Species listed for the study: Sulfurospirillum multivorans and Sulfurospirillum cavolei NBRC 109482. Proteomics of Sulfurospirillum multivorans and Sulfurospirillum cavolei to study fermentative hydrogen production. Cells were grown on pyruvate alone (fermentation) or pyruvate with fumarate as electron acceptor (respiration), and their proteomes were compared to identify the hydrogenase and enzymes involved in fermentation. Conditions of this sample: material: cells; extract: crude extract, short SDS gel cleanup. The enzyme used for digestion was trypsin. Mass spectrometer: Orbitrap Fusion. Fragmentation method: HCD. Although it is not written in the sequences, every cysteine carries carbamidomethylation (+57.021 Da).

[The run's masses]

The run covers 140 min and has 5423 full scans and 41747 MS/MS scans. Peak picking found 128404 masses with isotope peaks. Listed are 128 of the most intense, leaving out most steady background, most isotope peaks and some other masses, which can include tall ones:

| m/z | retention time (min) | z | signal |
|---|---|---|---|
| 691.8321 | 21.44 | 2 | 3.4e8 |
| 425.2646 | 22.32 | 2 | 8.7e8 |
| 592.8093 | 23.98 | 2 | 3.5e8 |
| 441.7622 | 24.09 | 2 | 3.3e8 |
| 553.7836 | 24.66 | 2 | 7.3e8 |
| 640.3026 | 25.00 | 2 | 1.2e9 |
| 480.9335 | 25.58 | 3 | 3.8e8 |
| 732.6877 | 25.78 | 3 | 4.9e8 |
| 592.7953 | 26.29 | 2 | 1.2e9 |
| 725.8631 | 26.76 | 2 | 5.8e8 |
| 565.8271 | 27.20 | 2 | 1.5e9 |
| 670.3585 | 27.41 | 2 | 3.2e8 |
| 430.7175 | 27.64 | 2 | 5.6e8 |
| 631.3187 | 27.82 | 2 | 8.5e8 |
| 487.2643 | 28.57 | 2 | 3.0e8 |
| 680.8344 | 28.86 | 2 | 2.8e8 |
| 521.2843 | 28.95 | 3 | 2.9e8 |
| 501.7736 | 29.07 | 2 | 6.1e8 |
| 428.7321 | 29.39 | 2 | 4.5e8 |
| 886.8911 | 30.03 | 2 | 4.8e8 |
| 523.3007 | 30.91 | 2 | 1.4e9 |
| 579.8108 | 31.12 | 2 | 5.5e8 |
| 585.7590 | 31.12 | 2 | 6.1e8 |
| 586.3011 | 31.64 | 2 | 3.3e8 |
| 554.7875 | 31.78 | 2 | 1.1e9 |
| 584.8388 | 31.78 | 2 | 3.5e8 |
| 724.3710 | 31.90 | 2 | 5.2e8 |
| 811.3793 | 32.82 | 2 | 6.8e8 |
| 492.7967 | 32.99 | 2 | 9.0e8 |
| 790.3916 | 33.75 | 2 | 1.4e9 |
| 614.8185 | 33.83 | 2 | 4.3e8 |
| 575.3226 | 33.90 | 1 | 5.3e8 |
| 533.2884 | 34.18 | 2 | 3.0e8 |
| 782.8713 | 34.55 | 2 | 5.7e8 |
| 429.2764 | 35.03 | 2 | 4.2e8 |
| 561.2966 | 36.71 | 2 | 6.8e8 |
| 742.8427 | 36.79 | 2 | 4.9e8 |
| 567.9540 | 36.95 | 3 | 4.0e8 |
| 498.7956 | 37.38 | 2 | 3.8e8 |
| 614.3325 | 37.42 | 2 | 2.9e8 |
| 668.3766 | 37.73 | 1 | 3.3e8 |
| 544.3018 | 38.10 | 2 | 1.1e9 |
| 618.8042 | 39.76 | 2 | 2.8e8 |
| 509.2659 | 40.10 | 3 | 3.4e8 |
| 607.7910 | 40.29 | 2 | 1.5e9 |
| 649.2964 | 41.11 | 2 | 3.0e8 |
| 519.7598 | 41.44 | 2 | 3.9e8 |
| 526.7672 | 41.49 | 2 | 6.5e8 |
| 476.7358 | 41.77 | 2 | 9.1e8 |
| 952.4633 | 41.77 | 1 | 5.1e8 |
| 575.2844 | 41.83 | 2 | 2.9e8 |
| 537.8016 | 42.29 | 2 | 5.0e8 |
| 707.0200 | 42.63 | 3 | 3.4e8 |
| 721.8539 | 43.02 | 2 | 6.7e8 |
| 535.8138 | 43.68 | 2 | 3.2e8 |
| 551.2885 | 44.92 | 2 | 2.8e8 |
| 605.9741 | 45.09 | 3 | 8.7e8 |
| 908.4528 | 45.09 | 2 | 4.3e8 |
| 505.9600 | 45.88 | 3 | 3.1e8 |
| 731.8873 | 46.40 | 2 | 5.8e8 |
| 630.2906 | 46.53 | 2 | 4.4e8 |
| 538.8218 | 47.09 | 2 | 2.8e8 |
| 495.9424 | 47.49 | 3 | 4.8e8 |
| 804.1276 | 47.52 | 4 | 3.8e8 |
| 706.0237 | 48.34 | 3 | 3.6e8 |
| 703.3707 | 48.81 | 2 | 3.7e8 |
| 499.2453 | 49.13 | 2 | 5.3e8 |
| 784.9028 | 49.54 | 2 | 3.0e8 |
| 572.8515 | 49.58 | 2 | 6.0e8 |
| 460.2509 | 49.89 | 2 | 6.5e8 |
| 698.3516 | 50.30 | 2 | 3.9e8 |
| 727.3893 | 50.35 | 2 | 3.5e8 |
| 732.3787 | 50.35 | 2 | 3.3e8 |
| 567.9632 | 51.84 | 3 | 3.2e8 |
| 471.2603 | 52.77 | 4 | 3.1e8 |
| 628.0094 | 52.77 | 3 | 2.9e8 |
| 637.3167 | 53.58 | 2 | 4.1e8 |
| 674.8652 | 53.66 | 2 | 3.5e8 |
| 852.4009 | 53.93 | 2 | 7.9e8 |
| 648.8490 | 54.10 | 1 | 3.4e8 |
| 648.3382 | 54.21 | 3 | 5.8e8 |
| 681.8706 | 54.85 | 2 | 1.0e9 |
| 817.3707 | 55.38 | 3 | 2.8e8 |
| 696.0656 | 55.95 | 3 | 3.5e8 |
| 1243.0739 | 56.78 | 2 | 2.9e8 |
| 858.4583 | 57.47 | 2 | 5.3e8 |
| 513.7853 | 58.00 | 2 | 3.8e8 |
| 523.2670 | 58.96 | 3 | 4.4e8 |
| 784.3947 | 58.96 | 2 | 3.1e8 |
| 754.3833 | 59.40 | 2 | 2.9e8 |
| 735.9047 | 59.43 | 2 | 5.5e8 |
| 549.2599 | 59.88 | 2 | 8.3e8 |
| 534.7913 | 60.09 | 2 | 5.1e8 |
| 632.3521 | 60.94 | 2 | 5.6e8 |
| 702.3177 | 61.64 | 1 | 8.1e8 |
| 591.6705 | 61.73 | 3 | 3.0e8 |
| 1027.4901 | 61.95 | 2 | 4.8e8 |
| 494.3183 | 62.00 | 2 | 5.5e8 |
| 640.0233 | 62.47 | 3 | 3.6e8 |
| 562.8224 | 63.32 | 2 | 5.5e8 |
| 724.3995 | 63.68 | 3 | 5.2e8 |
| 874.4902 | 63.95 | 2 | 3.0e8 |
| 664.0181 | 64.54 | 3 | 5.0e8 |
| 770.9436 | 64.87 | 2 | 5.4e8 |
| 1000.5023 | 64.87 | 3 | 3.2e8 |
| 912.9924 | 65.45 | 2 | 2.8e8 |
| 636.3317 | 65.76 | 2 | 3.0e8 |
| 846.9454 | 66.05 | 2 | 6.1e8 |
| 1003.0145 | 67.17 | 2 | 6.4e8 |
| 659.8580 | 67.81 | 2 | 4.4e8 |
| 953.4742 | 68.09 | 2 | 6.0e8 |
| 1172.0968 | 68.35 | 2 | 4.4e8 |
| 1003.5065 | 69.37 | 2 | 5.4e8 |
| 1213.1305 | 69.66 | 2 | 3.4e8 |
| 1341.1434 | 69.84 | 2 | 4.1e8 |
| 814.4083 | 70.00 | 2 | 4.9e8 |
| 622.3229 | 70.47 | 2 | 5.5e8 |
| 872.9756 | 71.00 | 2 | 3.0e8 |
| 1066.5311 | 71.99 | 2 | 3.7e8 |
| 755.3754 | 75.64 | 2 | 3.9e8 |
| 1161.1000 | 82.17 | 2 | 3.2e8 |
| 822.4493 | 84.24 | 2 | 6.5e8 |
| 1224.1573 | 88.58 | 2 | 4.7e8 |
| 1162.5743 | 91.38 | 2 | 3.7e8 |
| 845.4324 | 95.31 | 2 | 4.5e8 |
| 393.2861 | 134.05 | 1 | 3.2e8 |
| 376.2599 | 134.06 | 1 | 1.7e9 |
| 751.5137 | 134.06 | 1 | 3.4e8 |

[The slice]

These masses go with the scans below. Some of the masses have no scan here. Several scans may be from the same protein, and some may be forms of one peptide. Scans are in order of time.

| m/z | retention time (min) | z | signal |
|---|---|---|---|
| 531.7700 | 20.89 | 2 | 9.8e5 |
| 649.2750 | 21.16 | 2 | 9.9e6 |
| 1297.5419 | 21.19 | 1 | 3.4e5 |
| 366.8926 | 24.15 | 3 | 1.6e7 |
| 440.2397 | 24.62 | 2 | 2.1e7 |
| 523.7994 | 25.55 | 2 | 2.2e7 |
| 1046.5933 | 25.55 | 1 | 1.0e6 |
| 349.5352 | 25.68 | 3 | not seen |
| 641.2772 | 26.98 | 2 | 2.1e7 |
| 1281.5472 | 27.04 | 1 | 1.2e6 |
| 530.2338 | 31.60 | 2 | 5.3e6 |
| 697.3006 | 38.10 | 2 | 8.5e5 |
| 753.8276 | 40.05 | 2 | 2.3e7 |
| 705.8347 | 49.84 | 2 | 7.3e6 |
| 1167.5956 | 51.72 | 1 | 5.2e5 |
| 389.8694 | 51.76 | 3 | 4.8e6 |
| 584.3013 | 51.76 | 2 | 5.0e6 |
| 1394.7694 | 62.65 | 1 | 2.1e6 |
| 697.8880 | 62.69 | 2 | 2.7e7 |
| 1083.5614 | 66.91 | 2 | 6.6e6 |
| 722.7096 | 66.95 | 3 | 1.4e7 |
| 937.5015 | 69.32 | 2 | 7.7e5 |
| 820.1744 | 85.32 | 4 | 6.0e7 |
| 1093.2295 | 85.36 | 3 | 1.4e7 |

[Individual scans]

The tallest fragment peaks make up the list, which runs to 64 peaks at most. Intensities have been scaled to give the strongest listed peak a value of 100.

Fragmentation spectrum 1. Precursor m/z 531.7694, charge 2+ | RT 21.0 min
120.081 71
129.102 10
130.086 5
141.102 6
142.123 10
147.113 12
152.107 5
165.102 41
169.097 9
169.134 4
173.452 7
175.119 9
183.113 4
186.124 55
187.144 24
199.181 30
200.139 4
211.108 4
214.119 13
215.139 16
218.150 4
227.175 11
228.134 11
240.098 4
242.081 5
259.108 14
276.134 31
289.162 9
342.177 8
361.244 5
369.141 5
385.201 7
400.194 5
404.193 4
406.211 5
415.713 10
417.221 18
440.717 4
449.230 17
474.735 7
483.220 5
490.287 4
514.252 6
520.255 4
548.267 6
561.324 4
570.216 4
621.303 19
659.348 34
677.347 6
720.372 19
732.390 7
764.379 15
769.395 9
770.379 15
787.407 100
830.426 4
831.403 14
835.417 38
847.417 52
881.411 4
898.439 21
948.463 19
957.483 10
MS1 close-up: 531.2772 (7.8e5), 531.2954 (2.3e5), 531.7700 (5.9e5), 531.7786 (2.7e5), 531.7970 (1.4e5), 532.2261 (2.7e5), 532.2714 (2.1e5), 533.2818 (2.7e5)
Marked peaks:
- y1 +R, 175.12
- y2 +N, 289.16
- y3 +Q, 417.22
- y5 +EI, 659.35
- y6 +Q, 787.41
- b2 +FQ, 276.13
- b3 +Q, 404.19
- y3-NH3, 400.19
- y6-H2O, 769.40
- y6-NH3, 770.38
- y6-H2O++, 385.20
- y7-NH3, 898.44
- y7-H2O++, 449.23
- b2-NH3, 259.11
- imm. F, 120.08
Match: FQQEIQNR
Certainty: 99%
Protein: Uncharacterized protein (SMUL_0605, A0AA86DYX8)
Likely interfering peptide: NVQVTNGMAK (2+), giving y1 147.11, b2 214.12, y2 218.15, b3 342.18, y4 406.21, y5 520.26, y6 621.30, y7 720.37

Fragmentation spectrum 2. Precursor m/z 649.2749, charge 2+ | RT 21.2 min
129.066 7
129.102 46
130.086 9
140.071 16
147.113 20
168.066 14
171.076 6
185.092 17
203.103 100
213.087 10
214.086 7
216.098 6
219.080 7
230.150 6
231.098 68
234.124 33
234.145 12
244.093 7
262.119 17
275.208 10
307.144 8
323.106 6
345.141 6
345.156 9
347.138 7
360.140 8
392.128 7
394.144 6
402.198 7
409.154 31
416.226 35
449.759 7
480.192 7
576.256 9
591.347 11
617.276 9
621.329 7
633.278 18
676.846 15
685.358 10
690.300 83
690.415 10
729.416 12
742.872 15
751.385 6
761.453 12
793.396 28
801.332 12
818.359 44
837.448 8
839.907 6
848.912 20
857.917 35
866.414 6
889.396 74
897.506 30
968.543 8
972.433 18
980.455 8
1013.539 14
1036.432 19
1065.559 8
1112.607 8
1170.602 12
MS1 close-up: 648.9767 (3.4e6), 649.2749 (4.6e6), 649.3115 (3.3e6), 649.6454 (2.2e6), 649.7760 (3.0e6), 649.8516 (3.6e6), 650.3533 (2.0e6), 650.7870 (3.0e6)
Marked peaks:
- y4, 416.23
- y5 +C, 576.26
- y6 +G, 633.28
- y7 +G, 690.30
- y8 +Q, 818.36
- y9 +A, 889.40
- y10 +M(ox), 1036.43
- b2 +NF, 262.12
- b3 +M(ox), 409.15
- b4 +A, 480.19
- y8-NH3, 801.33
- y10-CH4SO, 972.43
- b3-CH4SO, 345.16
- b3-NH3, 392.13
- a2, 234.12
- prec-CH4SO++, 617.28
- internal M(ox)AQ, 347.14
Match: NFM(ox)AQGGCPSGR
Certainty: 99%
Protein: Peptidyl-prolyl cis-trans isomerase (ppiA, A0AA86AKK2)
Likely interfering peptide: KSDAPAPAVVESK (2+), giving y1 147.11, y2 234.15, b4 402.20, y7 729.42, b9 837.45, y9 897.51, y10 968.54, b11 1065.56, y12 1170.60

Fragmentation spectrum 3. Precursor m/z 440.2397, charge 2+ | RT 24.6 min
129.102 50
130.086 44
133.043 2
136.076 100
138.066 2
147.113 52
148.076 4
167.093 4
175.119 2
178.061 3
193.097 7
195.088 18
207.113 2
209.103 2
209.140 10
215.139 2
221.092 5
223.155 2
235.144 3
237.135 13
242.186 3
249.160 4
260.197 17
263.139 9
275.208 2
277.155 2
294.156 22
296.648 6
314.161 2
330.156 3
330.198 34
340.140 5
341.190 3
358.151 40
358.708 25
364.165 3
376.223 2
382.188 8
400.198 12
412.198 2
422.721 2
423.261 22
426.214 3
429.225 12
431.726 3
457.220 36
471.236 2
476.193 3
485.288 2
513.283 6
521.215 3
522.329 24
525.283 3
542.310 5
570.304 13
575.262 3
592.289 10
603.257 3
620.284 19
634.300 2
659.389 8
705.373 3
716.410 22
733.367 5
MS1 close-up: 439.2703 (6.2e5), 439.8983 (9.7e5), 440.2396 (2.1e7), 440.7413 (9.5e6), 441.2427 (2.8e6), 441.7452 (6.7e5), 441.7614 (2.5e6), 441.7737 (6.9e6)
Marked peaks: none made
Match: none found

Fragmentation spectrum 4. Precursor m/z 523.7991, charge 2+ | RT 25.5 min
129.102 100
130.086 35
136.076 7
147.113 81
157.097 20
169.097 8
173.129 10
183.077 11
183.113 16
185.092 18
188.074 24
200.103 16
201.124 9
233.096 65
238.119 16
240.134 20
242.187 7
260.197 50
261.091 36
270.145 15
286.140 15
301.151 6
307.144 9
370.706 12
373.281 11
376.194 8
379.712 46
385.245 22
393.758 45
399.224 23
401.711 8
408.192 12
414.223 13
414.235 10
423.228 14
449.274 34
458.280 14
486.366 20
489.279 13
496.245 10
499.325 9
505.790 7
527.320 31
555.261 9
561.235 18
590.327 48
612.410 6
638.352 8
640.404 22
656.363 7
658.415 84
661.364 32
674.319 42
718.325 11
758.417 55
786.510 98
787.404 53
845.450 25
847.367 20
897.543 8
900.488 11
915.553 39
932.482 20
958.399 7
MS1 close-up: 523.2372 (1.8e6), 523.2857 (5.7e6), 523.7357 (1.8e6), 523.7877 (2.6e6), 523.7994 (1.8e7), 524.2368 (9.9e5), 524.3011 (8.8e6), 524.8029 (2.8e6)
Marked peaks:
- y1 +K, 147.11
- y2 +I, 260.20
- y3 +I, 373.28
- y4 +I, 486.37
- y6 +GD, 658.42
- y7 +K, 786.51
- y7++, 393.76
- y8 +E, 915.55
- y8++, 458.28
- b2 +ME, 261.09
- b5 +KGD, 561.24
- b6 +I, 674.32
- b7 +I, 787.40
- b8 +I, 900.49
- y1-H2O, 129.10
- y1-NH3, 130.09
- y2-H2O, 242.19
- y6-H2O, 640.40
- y7-NH3++, 385.25
- y8-H2O, 897.54
- y8-H2O++, 449.27
- a2, 233.10
- internal GDI, 286.14
- internal KGD, 301.15
- internal GDII, 399.22
- internal KGDI, 414.24
Match: MEKGDIIIK
Certainty: 99%
Protein: Peptidyl-prolyl cis-trans isomerase (ppiA, A0AA86AKK2)

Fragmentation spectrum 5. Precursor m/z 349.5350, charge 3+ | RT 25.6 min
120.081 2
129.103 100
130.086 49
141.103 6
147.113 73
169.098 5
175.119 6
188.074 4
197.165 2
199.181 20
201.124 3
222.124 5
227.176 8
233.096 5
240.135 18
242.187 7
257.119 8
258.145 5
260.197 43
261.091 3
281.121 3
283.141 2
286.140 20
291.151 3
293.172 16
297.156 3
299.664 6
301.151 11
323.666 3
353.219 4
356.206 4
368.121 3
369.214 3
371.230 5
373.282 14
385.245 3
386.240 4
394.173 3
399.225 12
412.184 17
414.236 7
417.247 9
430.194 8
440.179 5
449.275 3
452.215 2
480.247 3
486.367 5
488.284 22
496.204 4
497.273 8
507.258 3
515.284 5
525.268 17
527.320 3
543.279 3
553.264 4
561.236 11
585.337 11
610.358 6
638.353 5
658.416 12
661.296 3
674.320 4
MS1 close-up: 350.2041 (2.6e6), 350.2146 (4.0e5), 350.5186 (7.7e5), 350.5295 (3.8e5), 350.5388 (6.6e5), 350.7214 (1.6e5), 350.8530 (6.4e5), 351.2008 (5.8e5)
Same neutral mass as scan 4, at another charge and at about the same time. Recurring here: scan 4's b2, b5, b6, y1, y2, y3, y4 and y6.
Marked peaks:
- y1 +K, 147.11
- y2 +I, 260.20
- y3 +I, 373.28
- y4 +I, 486.37
- y6 +GD, 658.42
- b2 +ME, 261.09
- b5 +KGD, 561.24
- b5++, 281.12
- b6 +I, 674.32
- y1-H2O, 129.10
- y1-NH3, 130.09
- y2-H2O, 242.19
- y7-NH3++, 385.25
- y8-H2O++, 449.28
- a2, 233.10
- internal GDI, 286.14
- internal KGD, 301.15
- internal GDII, 399.23
- internal KGDI, 414.24
- internal EKGD, 430.19
Match: MEKGDIIIK
Certainty: 99%
Protein: Peptidyl-prolyl cis-trans isomerase (ppiA, A0AA86AKK2)

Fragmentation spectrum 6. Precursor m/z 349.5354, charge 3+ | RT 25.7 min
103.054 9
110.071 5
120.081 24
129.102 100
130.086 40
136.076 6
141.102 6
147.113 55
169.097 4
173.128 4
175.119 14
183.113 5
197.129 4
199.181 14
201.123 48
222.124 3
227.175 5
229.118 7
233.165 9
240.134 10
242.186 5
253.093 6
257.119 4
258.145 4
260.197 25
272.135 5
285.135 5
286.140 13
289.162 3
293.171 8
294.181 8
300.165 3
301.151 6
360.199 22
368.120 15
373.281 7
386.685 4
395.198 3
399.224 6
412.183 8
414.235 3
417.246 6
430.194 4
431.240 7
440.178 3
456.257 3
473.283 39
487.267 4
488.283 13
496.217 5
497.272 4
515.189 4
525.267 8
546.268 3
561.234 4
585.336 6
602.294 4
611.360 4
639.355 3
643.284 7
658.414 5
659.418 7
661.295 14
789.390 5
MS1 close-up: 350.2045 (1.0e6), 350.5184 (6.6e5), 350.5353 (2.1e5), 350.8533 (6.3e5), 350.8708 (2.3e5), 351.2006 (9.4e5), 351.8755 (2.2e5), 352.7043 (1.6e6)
The same neutral mass as scan 4, in a different charge state and at about the same time. Shared peaks include that scan's b5, y1, y2, y3 and y6.
Marked peaks:
- y1 +K, 147.11
- y2 +I, 260.20
- y3 +I, 373.28
- y6 +GDI, 658.41
- b5, 561.23
- y1-H2O, 129.10
- y1-NH3, 130.09
- y2-H2O, 242.19
Match: MEKGDIIIK
Certainty: 99%
Protein: Peptidyl-prolyl cis-trans isomerase (ppiA, A0AA86AKK2)

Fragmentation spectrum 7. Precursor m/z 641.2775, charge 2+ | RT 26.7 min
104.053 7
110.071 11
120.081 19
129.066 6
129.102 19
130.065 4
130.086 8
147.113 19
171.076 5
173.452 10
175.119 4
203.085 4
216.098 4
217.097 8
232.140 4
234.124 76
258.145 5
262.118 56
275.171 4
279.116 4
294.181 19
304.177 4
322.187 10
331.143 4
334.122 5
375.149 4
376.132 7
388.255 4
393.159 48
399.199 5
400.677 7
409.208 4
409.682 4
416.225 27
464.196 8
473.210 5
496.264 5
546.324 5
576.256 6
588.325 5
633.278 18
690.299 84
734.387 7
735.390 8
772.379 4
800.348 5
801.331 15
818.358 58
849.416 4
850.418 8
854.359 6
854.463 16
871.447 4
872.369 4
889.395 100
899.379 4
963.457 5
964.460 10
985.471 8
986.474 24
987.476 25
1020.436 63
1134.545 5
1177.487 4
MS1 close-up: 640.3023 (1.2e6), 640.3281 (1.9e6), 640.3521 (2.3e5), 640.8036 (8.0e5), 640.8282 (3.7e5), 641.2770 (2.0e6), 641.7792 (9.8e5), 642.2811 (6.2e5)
Against scan 2, this peptide measures about 15.99 Da lighter. Recurring here: scan 2's b2, y4, y5, y6, y7, y8 and y9. Moved by the same mass: scan 2's b3 to 393.16, b4 to 464.20, y10 to 1020.44.
Marked peaks:
- y1 +R, 175.12
- y2 +G, 232.14
- y4 +PS, 416.23
- y5 +C, 576.26
- y6 +G, 633.28
- y7 +G, 690.30
- y8 +Q, 818.36
- y8++, 409.68
- y9 +A, 889.40
- y10 +M, 1020.44
- b2 +NF, 262.12
- b3 +M, 393.16
- b4 +A, 464.20
- y4-NH3, 399.20
- y8-H2O, 800.35
- y8-NH3, 801.33
- y8-H2O++, 400.68
- y9-NH3, 872.37
- b3-H2O, 375.15
- b3-NH3, 376.13
- a2, 234.12
- internal MA, 203.09
- internal FM, 279.12
- internal MAQ, 331.14
- imm. M, 104.05
- imm. F, 120.08
Match: NFMAQGGCPSGR
Certainty: 99%
Protein: Peptidyl-prolyl cis-trans isomerase (ppiA, A0AA86AKK2)

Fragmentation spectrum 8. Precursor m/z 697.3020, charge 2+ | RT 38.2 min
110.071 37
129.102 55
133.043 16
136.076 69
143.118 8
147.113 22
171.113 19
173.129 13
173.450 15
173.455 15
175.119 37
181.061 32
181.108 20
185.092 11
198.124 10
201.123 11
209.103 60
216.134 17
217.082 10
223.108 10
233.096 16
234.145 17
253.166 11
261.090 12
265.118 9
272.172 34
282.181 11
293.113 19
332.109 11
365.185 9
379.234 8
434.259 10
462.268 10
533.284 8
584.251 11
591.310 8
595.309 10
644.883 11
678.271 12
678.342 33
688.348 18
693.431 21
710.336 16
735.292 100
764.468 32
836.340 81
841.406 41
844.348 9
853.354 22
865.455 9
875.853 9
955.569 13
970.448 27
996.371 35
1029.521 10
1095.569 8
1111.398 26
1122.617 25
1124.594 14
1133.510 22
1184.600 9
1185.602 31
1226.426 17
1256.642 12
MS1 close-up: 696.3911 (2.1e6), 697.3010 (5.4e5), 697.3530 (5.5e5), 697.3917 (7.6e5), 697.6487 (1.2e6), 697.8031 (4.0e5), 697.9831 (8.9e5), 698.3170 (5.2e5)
Marked peaks:
- y1 +R, 175.12
- y4 +SSI, 462.27
- y5 +E, 591.31
- y6 +S, 678.34
- y7 +Y, 841.41
- y8 +E, 970.45
- y9 +Y, 1133.51
- b2 +EM, 261.09
- a2, 233.10
- imm. Y, 136.08
Match: EMYEYSESSIR
Certainty: 99%
Protein: Rhodanese family protein (SMUL_1500, A0AA86DZG5)

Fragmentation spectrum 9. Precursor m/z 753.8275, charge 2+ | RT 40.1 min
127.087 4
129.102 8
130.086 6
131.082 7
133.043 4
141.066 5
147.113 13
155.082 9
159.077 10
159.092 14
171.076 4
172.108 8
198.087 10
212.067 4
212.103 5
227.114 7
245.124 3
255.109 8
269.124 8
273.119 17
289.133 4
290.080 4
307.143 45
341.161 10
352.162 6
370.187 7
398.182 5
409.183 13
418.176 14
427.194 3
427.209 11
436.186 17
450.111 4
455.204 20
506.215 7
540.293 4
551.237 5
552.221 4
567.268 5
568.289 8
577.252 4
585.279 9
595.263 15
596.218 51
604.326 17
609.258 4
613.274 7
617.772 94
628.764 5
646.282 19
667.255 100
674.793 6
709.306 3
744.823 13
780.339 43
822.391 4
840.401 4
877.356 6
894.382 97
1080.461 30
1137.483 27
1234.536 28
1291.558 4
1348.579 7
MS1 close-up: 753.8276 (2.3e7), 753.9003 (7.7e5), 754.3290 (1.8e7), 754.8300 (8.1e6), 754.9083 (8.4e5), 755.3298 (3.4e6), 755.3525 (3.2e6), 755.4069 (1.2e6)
Marked peaks:
- y1 +K, 147.11
- y2 +C, 307.14
- y3 +E, 436.19
- y4 +C, 596.22
- y5 +A, 667.26
- y6 +I, 780.34
- y7 +N, 894.38
- y8 +W, 1080.46
- y9 +G, 1137.48
- y10 +P, 1234.54
- y10++, 617.77
- y11 +G, 1291.56
- y11++, 646.28
- y12 +G, 1348.58
- y12++, 674.79
- b2 +GT, 159.08
- b4 +GG, 273.12
- b6 +PG, 427.19
- b7 +W, 613.27
- b9 +NI, 840.40
- y1-H2O, 129.10
- y1-NH3, 130.09
- y2-H2O, 289.13
- y3-H2O, 418.18
- y7-NH3, 877.36
- y10-NH3++, 609.26
- b2-H2O, 141.07
- b3-H2O, 198.09
- b4-H2O, 255.11
- b5-H2O, 352.16
- b6-H2O, 409.18
- b7-H2O, 595.26
- b8-H2O, 709.31
- b9-H2O, 822.39
- a2, 131.08
- a4, 245.12
- a7, 585.28
- prec-H2O++, 744.82
- internal GP-CO, 127.09
- internal GP, 155.08
- internal GGP, 212.10
- internal GGPG, 269.12
- internal CE, 290.08
- internal PGW, 341.16
- internal GPGW, 398.18
- internal CEC, 450.11
- internal PGWN, 455.20
- internal PGWNI, 568.29
- imm. C(cam), 133.04
- imm. W, 159.09
Match: GTGGPGWNIACECK
Certainty: 99%
Protein: Peptidyl-prolyl cis-trans isomerase (ppiA, A0AA86AKK2)

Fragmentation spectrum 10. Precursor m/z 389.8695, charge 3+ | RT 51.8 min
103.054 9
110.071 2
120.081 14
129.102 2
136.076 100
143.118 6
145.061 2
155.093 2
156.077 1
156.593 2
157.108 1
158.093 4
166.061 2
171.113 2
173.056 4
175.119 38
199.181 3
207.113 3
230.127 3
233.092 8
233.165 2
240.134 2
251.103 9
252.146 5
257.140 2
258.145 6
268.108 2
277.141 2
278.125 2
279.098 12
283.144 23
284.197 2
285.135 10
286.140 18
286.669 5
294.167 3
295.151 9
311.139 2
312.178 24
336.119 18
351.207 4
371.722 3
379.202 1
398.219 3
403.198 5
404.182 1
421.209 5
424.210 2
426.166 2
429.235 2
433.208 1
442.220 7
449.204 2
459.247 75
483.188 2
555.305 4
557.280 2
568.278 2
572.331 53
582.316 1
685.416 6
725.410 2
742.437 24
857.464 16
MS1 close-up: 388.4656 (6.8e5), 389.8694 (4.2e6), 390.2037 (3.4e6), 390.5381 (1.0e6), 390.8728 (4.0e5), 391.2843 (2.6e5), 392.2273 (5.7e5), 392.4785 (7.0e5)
Marked peaks:
- y1 +R, 175.12
- y2 +H, 312.18
- y2++, 156.59
- y3 +F, 459.25
- y3++, 230.13
- y4 +I, 572.33
- y4++, 286.67
- y5 +L, 685.42
- y6 +G, 742.44
- y6++, 371.72
- y7 +D, 857.46
- y7++, 429.24
- b2 +FY, 311.14
- b3 +D, 426.17
- b4 +G, 483.19
- y1-H2O, 157.11
- y1-NH3, 158.09
- y2-H2O, 294.17
- y2-NH3, 295.15
- y3-NH3, 442.22
- y4-NH3, 555.31
- y6-NH3, 725.41
- a2, 283.14
- internal GL-CO, 143.12
- internal DG-CO, 145.06
- internal GL, 171.11
- internal DG, 173.06
- internal YD-CO, 251.10
- internal FH-CO, 257.14
- internal YD, 279.10
- internal GLI, 284.20
- internal FH, 285.14
- internal DGL, 286.14
- internal YDG, 336.12
- internal IFH, 398.22
- internal YDGL, 449.20
- imm. H, 110.07
- imm. F, 120.08
- imm. Y, 136.08
Match: FYDGLIFHR
Certainty: 99%
Protein: Peptidyl-prolyl cis-trans isomerase (ppiA, A0AA86AKK2)

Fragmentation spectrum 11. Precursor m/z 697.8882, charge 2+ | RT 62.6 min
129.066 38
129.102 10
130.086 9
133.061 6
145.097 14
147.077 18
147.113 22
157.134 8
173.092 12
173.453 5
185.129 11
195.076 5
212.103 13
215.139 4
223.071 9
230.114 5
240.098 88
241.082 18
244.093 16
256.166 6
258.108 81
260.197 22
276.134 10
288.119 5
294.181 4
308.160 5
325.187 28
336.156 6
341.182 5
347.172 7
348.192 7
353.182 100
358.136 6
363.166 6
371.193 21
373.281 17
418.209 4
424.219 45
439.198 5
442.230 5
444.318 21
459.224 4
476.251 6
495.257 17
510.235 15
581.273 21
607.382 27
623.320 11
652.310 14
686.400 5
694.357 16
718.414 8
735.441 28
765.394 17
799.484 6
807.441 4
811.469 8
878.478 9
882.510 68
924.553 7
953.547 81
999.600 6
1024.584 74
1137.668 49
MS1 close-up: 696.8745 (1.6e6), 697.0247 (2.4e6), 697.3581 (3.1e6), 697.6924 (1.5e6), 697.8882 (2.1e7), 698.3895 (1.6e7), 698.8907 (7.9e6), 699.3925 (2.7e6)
Marked peaks:
- y1 +K, 147.11
- y2 +I, 260.20
- y3 +I, 373.28
- y4 +A, 444.32
- y5 +Y, 607.38
- y6 +Q, 735.44
- y7 +F, 882.51
- y8 +A, 953.55
- y9 +A, 1024.58
- y10 +L, 1137.67
- b2 +EQ, 258.11
- b3 +L, 371.19
- b4 +A, 442.23
- y1-H2O, 129.10
- y1-NH3, 130.09
- y6-NH3, 718.41
- b2-H2O, 240.10
- b2-NH3, 241.08
- b3-H2O, 353.18
- b4-H2O, 424.22
- b5-H2O, 495.26
- a2, 230.11
- internal LA-CO, 157.13
- internal LA, 185.13
- internal LAA, 256.17
- internal FQ, 276.13
- internal AFQ, 347.17
- internal YAI, 348.19
- internal QYA, 363.17
- internal AAFQ, 418.21
- internal FQY, 439.20
- internal QYAI, 476.25
- internal AFQY, 510.24
Match: EQLAAFQYAIIK
Certainty: 99%
Protein: Peptidyl-prolyl cis-trans isomerase (ppiA, A0AA86AKK2)

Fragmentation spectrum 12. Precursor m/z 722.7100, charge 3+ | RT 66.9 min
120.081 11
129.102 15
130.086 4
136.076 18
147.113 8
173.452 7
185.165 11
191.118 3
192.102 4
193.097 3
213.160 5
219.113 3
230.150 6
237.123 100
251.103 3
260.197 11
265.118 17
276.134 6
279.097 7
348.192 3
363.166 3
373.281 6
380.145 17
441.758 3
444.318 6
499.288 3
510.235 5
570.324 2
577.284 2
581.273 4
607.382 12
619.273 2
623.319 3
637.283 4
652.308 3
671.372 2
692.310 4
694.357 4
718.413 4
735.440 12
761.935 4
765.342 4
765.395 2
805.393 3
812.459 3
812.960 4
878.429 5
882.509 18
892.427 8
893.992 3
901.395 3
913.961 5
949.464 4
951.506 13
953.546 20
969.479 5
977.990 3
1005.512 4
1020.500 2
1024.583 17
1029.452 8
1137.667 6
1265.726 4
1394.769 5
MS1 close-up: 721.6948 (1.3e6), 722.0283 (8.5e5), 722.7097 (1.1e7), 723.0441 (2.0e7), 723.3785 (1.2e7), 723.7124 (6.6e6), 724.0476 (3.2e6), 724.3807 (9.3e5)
Relative to scan 11, the neutral mass is about 771.35 Da heavier. Shared peaks include scan 11's y3, y4, y5, y6, y7, y8, y9 and y10. Shifted by that mass: that scan's b2 to 1029.45 (b8 here).
Marked peaks:
- y1 +K, 147.11
- y2 +I, 260.20
- y3 +I, 373.28
- y4 +A, 444.32
- y5 +Y, 607.38
- y6 +Q, 735.44
- y7 +F, 882.51
- y7++, 441.76
- y8 +A, 953.55
- y9 +A, 1024.58
- y10 +L, 1137.67
- y11 +Q, 1265.73
- y12 +E, 1394.77
- y13++ +K, 761.94
- y14++ +T, 812.46
- y15++ +Y, 893.99
- y16++ +D, 951.51
- b2 +TY, 265.12
- b3 +D, 380.15
- b7, 901.40
- b8 +Q, 1029.45
- y1-H2O, 129.10
- y1-NH3, 130.09
- y6-NH3, 718.41
- a2, 237.12
- internal AF-CO, 191.12
- internal AF, 219.11
- internal TK, 230.15
- internal YD-CO, 251.10
- internal FQ, 276.13
- internal YD, 279.10
- internal YAI, 348.19
- internal QYA, 363.17
- internal KEQL, 499.29
- internal AFQY, 510.24
- imm. F, 120.08
- imm. Y, 136.08
- y14++ isotope, 812.96
Match: TYDYTKEQLAAFQYAIIK
Certainty: 99%
Protein: Peptidyl-prolyl cis-trans isomerase (ppiA, A0AA86AKK2)

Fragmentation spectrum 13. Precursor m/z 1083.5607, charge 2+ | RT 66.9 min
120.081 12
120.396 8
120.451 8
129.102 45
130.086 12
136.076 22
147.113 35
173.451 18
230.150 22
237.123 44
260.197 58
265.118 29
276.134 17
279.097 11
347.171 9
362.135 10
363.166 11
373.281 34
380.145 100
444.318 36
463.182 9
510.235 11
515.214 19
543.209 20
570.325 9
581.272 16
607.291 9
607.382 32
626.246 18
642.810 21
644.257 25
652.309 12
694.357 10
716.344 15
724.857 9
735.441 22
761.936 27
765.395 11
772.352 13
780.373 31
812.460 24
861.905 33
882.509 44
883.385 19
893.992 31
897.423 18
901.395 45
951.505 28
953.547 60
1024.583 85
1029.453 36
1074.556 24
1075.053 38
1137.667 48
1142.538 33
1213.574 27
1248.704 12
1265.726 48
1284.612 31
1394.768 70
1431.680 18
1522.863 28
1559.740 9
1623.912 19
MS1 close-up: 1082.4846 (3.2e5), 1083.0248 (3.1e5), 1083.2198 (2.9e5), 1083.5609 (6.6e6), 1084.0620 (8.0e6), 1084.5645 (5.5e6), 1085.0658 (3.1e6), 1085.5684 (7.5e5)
Same neutral mass as scan 12, at another charge and at about the same time. The peaks in common include scan 12's y9, y10, y11, y12, y13++, y14++, y15++ and y16++.
Marked peaks:
- y1 +K, 147.11
- y2 +I, 260.20
- y3 +I, 373.28
- y4 +A, 444.32
- y5 +Y, 607.38
- y6 +Q, 735.44
- y7 +F, 882.51
- y8 +A, 953.55
- y9 +A, 1024.58
- y10 +L, 1137.67
- y11 +Q, 1265.73
- y12 +E, 1394.77
- y13 +K, 1522.86
- y13++, 761.94
- y14 +T, 1623.91
- y14++, 812.46
- y15++ +Y, 893.99
- y16++ +D, 951.51
- b2 +TY, 265.12
- b3 +D, 380.15
- b4 +Y, 543.21
- b5 +T, 644.26
- b6 +K, 772.35
- b7 +E, 901.40
- b8 +Q, 1029.45
- b9 +L, 1142.54
- b10 +A, 1213.57
- b10++, 607.29
- b11 +A, 1284.61
- b11++, 642.81
- b12 +F, 1431.68
- b12++, 716.34
- b13 +Q, 1559.74
- b13++, 780.37
- b14++ +Y, 861.91
- b15++ +A, 897.42
- y1-H2O, 129.10
- y1-NH3, 130.09
- y11-NH3, 1248.70
- b3-H2O, 362.14
- b5-H2O, 626.25
- b7-H2O, 883.39
- a2, 237.12
- a4, 515.21
- prec-H2O++, 1074.56
- prec-NH3++, 1075.05
- internal TK, 230.15
- internal FQ, 276.13
- internal YD, 279.10
- internal AFQ, 347.17
- internal QYA, 363.17
- internal AFQY, 510.24
- imm. F, 120.08
- imm. Y, 136.08
Match: TYDYTKEQLAAFQYAIIK
Certainty: 99%
Protein: Peptidyl-prolyl cis-trans isomerase (ppiA, A0AA86AKK2)

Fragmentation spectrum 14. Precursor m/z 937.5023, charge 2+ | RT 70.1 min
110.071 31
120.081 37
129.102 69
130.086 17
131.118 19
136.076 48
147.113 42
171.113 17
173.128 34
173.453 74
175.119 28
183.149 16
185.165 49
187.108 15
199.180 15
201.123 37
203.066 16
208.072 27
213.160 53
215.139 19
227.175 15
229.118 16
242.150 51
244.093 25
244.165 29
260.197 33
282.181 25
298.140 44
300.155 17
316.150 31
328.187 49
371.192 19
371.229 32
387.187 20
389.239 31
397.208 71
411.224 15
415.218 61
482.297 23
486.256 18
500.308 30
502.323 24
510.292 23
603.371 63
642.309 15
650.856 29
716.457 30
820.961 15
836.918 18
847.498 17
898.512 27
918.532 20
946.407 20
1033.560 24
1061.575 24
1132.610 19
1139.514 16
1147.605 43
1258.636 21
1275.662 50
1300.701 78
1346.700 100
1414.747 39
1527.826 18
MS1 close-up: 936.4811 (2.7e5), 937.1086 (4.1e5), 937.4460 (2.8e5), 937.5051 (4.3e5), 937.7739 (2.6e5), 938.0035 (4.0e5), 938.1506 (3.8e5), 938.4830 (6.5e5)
Marked peaks:
- y1 +K, 147.11
- y2 +I, 260.20
- y3 +E, 389.24
- y4 +I, 502.32
- y5 +T, 603.37
- y6 +I, 716.46
- y7 +M, 847.50
- y8 +A, 918.53
- y9 +D, 1033.56
- y10 +N, 1147.61
- y11 +Q, 1275.66
- y12 +A, 1346.70
- b2 +VL, 213.16
- b3 +D, 328.19
- b4 +S, 415.22
- y1-H2O, 129.10
- y1-NH3, 130.09
- y3-H2O, 371.23
- y11-NH3, 1258.64
- b4-H2O, 397.21
- b5-H2O, 510.29
- a2, 185.17
- internal SI-CO, 173.13
- internal SI, 201.12
- internal DS, 203.07
- internal IT, 215.14
- internal LD, 229.12
- internal LDS-H2O, 298.14
- internal LDS, 316.15
- internal DSIA, 387.19
Match: VLDSIAQNDAMITIEIK
Certainty: 99%
Protein: Peptidyl-prolyl cis-trans isomerase (ppiA, A0AA86AKK2)

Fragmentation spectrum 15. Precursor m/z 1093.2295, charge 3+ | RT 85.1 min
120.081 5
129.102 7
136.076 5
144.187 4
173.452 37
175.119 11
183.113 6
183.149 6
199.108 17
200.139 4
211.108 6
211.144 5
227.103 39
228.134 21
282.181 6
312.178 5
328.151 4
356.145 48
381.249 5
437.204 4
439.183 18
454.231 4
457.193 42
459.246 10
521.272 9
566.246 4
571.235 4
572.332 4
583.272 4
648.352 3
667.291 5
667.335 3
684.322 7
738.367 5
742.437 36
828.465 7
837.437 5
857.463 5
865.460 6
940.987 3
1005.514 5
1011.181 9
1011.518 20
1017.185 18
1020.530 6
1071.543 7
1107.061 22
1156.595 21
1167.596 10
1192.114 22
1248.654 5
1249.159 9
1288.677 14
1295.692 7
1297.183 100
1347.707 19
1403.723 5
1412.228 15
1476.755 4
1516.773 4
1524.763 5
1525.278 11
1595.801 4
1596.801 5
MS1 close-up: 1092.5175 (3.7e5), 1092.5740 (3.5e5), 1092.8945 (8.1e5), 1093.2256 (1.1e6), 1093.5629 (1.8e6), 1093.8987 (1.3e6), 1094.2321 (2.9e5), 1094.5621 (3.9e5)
Marked peaks:
- y1 +R, 175.12
- y2 +H, 312.18
- y3 +F, 459.25
- y4 +I, 572.33
- y6 +GL, 742.44
- y7 +D, 857.46
- y8 +Y, 1020.53
- y9 +F, 1167.60
- y10 +K, 1295.69
- y10++, 648.35
- y12 +ND, 1524.76
- y13 +A, 1595.80
- y16++ +ATL, 940.99
- y18++ +NF, 1071.54
- y19++ +A, 1107.06
- y20++ +V, 1156.60
- y21++ +A, 1192.11
- y22++ +I, 1248.65
- y23++ +P, 1297.18
- y24++ +T, 1347.71
- y25++ +E, 1412.23
- y26++ +E, 1476.76
- y27++ +P, 1525.28
- y27+++, 1017.19
- b2 +LN, 228.13
- b4 +PE, 454.23
- b5 +E, 583.27
- b6 +T, 684.32
- y17-H2O++, 1005.51
- y23-NH3++, 1288.68
- y25-NH3++, 1403.72
- y27-NH3++, 1516.77
- b2-NH3, 211.11
- b4-NH3, 437.20
- b5-NH3, 566.25
- b6-NH3, 667.29
- a2, 200.14
- internal PI-CO, 183.15
- internal TP, 199.11
- internal PI, 211.14
- internal PE, 227.10
- internal PIA, 282.18
- internal ETP, 328.15
- internal PEE, 356.15
- internal PIAV, 381.25
- internal PEET, 457.19
- internal PEETPI, 667.34
- imm. F, 120.08
- imm. Y, 136.08
- y22++ isotope, 1249.16
- y13 isotope, 1596.80
Match: LNPEETPIAVANFATLANDKFYDGLIFHR via the M+1 peak
Certainty: 99%
Protein: Peptidyl-prolyl cis-trans isomerase (ppiA, A0AA86AKK2)

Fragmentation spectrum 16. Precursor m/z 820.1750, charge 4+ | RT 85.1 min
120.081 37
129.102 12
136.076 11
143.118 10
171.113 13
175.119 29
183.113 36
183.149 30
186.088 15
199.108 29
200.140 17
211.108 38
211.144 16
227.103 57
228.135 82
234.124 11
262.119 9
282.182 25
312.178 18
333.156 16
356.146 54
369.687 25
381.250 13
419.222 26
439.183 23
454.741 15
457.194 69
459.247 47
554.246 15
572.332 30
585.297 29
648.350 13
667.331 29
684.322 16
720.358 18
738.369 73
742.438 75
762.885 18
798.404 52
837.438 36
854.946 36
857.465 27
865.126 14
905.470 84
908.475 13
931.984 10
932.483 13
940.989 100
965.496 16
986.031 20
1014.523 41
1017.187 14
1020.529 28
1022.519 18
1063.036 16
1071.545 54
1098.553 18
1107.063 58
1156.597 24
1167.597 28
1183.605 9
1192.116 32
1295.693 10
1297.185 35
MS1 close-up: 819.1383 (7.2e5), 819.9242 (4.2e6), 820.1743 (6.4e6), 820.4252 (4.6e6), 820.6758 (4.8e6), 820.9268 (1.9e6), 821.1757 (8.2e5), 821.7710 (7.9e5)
Marked peaks:
- y1 +R, 175.12
- y2 +H, 312.18
- y3 +F, 459.25
- y4 +I, 572.33
- y6 +GL, 742.44
- y7 +D, 857.47
- y8 +Y, 1020.53
- y9 +F, 1167.60
- y10 +K, 1295.69
- y10++, 648.35
- y12++ +ND, 762.89
- y13++ +A, 798.40
- y14++ +L, 854.95
- y15++ +T, 905.47
- y16++ +A, 940.99
- y17++ +F, 1014.52
- y18++ +N, 1071.55
- y19++ +A, 1107.06
- y20++ +V, 1156.60
- y21++ +A, 1192.12
- y23++ +PI, 1297.19
- y23+++, 865.13
- y27+++, 1017.19
- b2 +LN, 228.14
- b6, 684.32
- b9 +PIA, 965.50
- y16-H2O++, 931.98
- y16-NH3++, 932.48
- y18-NH3++, 1063.04
- y19-NH3++, 1098.55
- y21-NH3++, 1183.61
- b2-NH3, 211.11
- a2, 200.14
- internal AV-CO, 143.12
- internal AV, 171.11
- internal PI-CO, 183.15
- internal AN, 186.09
- internal TP, 199.11
- internal PI, 211.14
- internal PE, 227.10
- internal NF-CO, 234.12
- internal NF, 262.12
- internal PIA, 282.18
- internal ANF, 333.16
- internal PEE, 356.15
- internal PIAV, 381.25
- internal PEET, 457.19
- internal PEETP, 554.25
- internal PEETPI, 667.33
- imm. F, 120.08
- imm. Y, 136.08
Match: LNPEETPIAVANFATLANDKFYDGLIFHR via the M+1 peak
Certainty: 99%
Protein: Peptidyl-prolyl cis-trans isomerase (ppiA, A0AA86AKK2)

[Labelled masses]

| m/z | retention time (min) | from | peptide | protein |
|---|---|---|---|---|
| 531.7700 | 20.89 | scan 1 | FQQEIQNR | Uncharacterized protein (A0AA86DYX8) |
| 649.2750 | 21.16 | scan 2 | NFM(ox)AQGGCPSGR | ppiA |
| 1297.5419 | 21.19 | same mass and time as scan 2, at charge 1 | NFM(ox)AQGGCPSGR | ppiA |
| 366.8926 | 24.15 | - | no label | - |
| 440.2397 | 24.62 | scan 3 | no label | - |
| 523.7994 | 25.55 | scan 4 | MEKGDIIIK | ppiA |
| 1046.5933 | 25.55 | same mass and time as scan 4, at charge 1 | MEKGDIIIK | ppiA |
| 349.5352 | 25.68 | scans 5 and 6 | MEKGDIIIK | ppiA |
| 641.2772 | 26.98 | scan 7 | NFMAQGGCPSGR | ppiA |
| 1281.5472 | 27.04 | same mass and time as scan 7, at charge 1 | NFMAQGGCPSGR | ppiA |
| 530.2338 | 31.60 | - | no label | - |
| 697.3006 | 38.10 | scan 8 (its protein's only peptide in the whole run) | EMYEYSESSIR | Rhodanese family protein (A0AA86DZG5) (rests on one peptide) |
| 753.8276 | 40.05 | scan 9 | GTGGPGWNIACECK | ppiA |
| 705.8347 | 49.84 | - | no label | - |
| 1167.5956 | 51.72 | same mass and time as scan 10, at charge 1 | FYDGLIFHR | ppiA |
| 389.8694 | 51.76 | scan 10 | FYDGLIFHR | ppiA |
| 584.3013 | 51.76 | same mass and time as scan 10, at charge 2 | FYDGLIFHR | ppiA |
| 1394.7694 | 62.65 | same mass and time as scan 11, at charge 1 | EQLAAFQYAIIK | ppiA |
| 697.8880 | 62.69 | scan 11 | EQLAAFQYAIIK | ppiA |
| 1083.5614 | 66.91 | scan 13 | TYDYTKEQLAAFQYAIIK | ppiA |
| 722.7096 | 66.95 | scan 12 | TYDYTKEQLAAFQYAIIK | ppiA |
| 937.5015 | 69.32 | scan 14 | VLDSIAQNDAMITIEIK | ppiA |
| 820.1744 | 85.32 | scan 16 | LNPEETPIAVANFATLANDKFYDGLIFHR via the M+1 peak | ppiA |
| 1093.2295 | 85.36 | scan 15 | LNPEETPIAVANFATLANDKFYDGLIFHR via the M+1 peak | ppiA |

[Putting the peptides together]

- Scans 2, 4, 5, 6, 7, 9, 10, 11, 12, 13, 14, 15 and 16: 8 peptides of Peptidyl-prolyl cis-trans isomerase (ppiA, A0AA86AKK2). These scans cover residues 6-61, 65-90 and 145-161 of its 164 residues.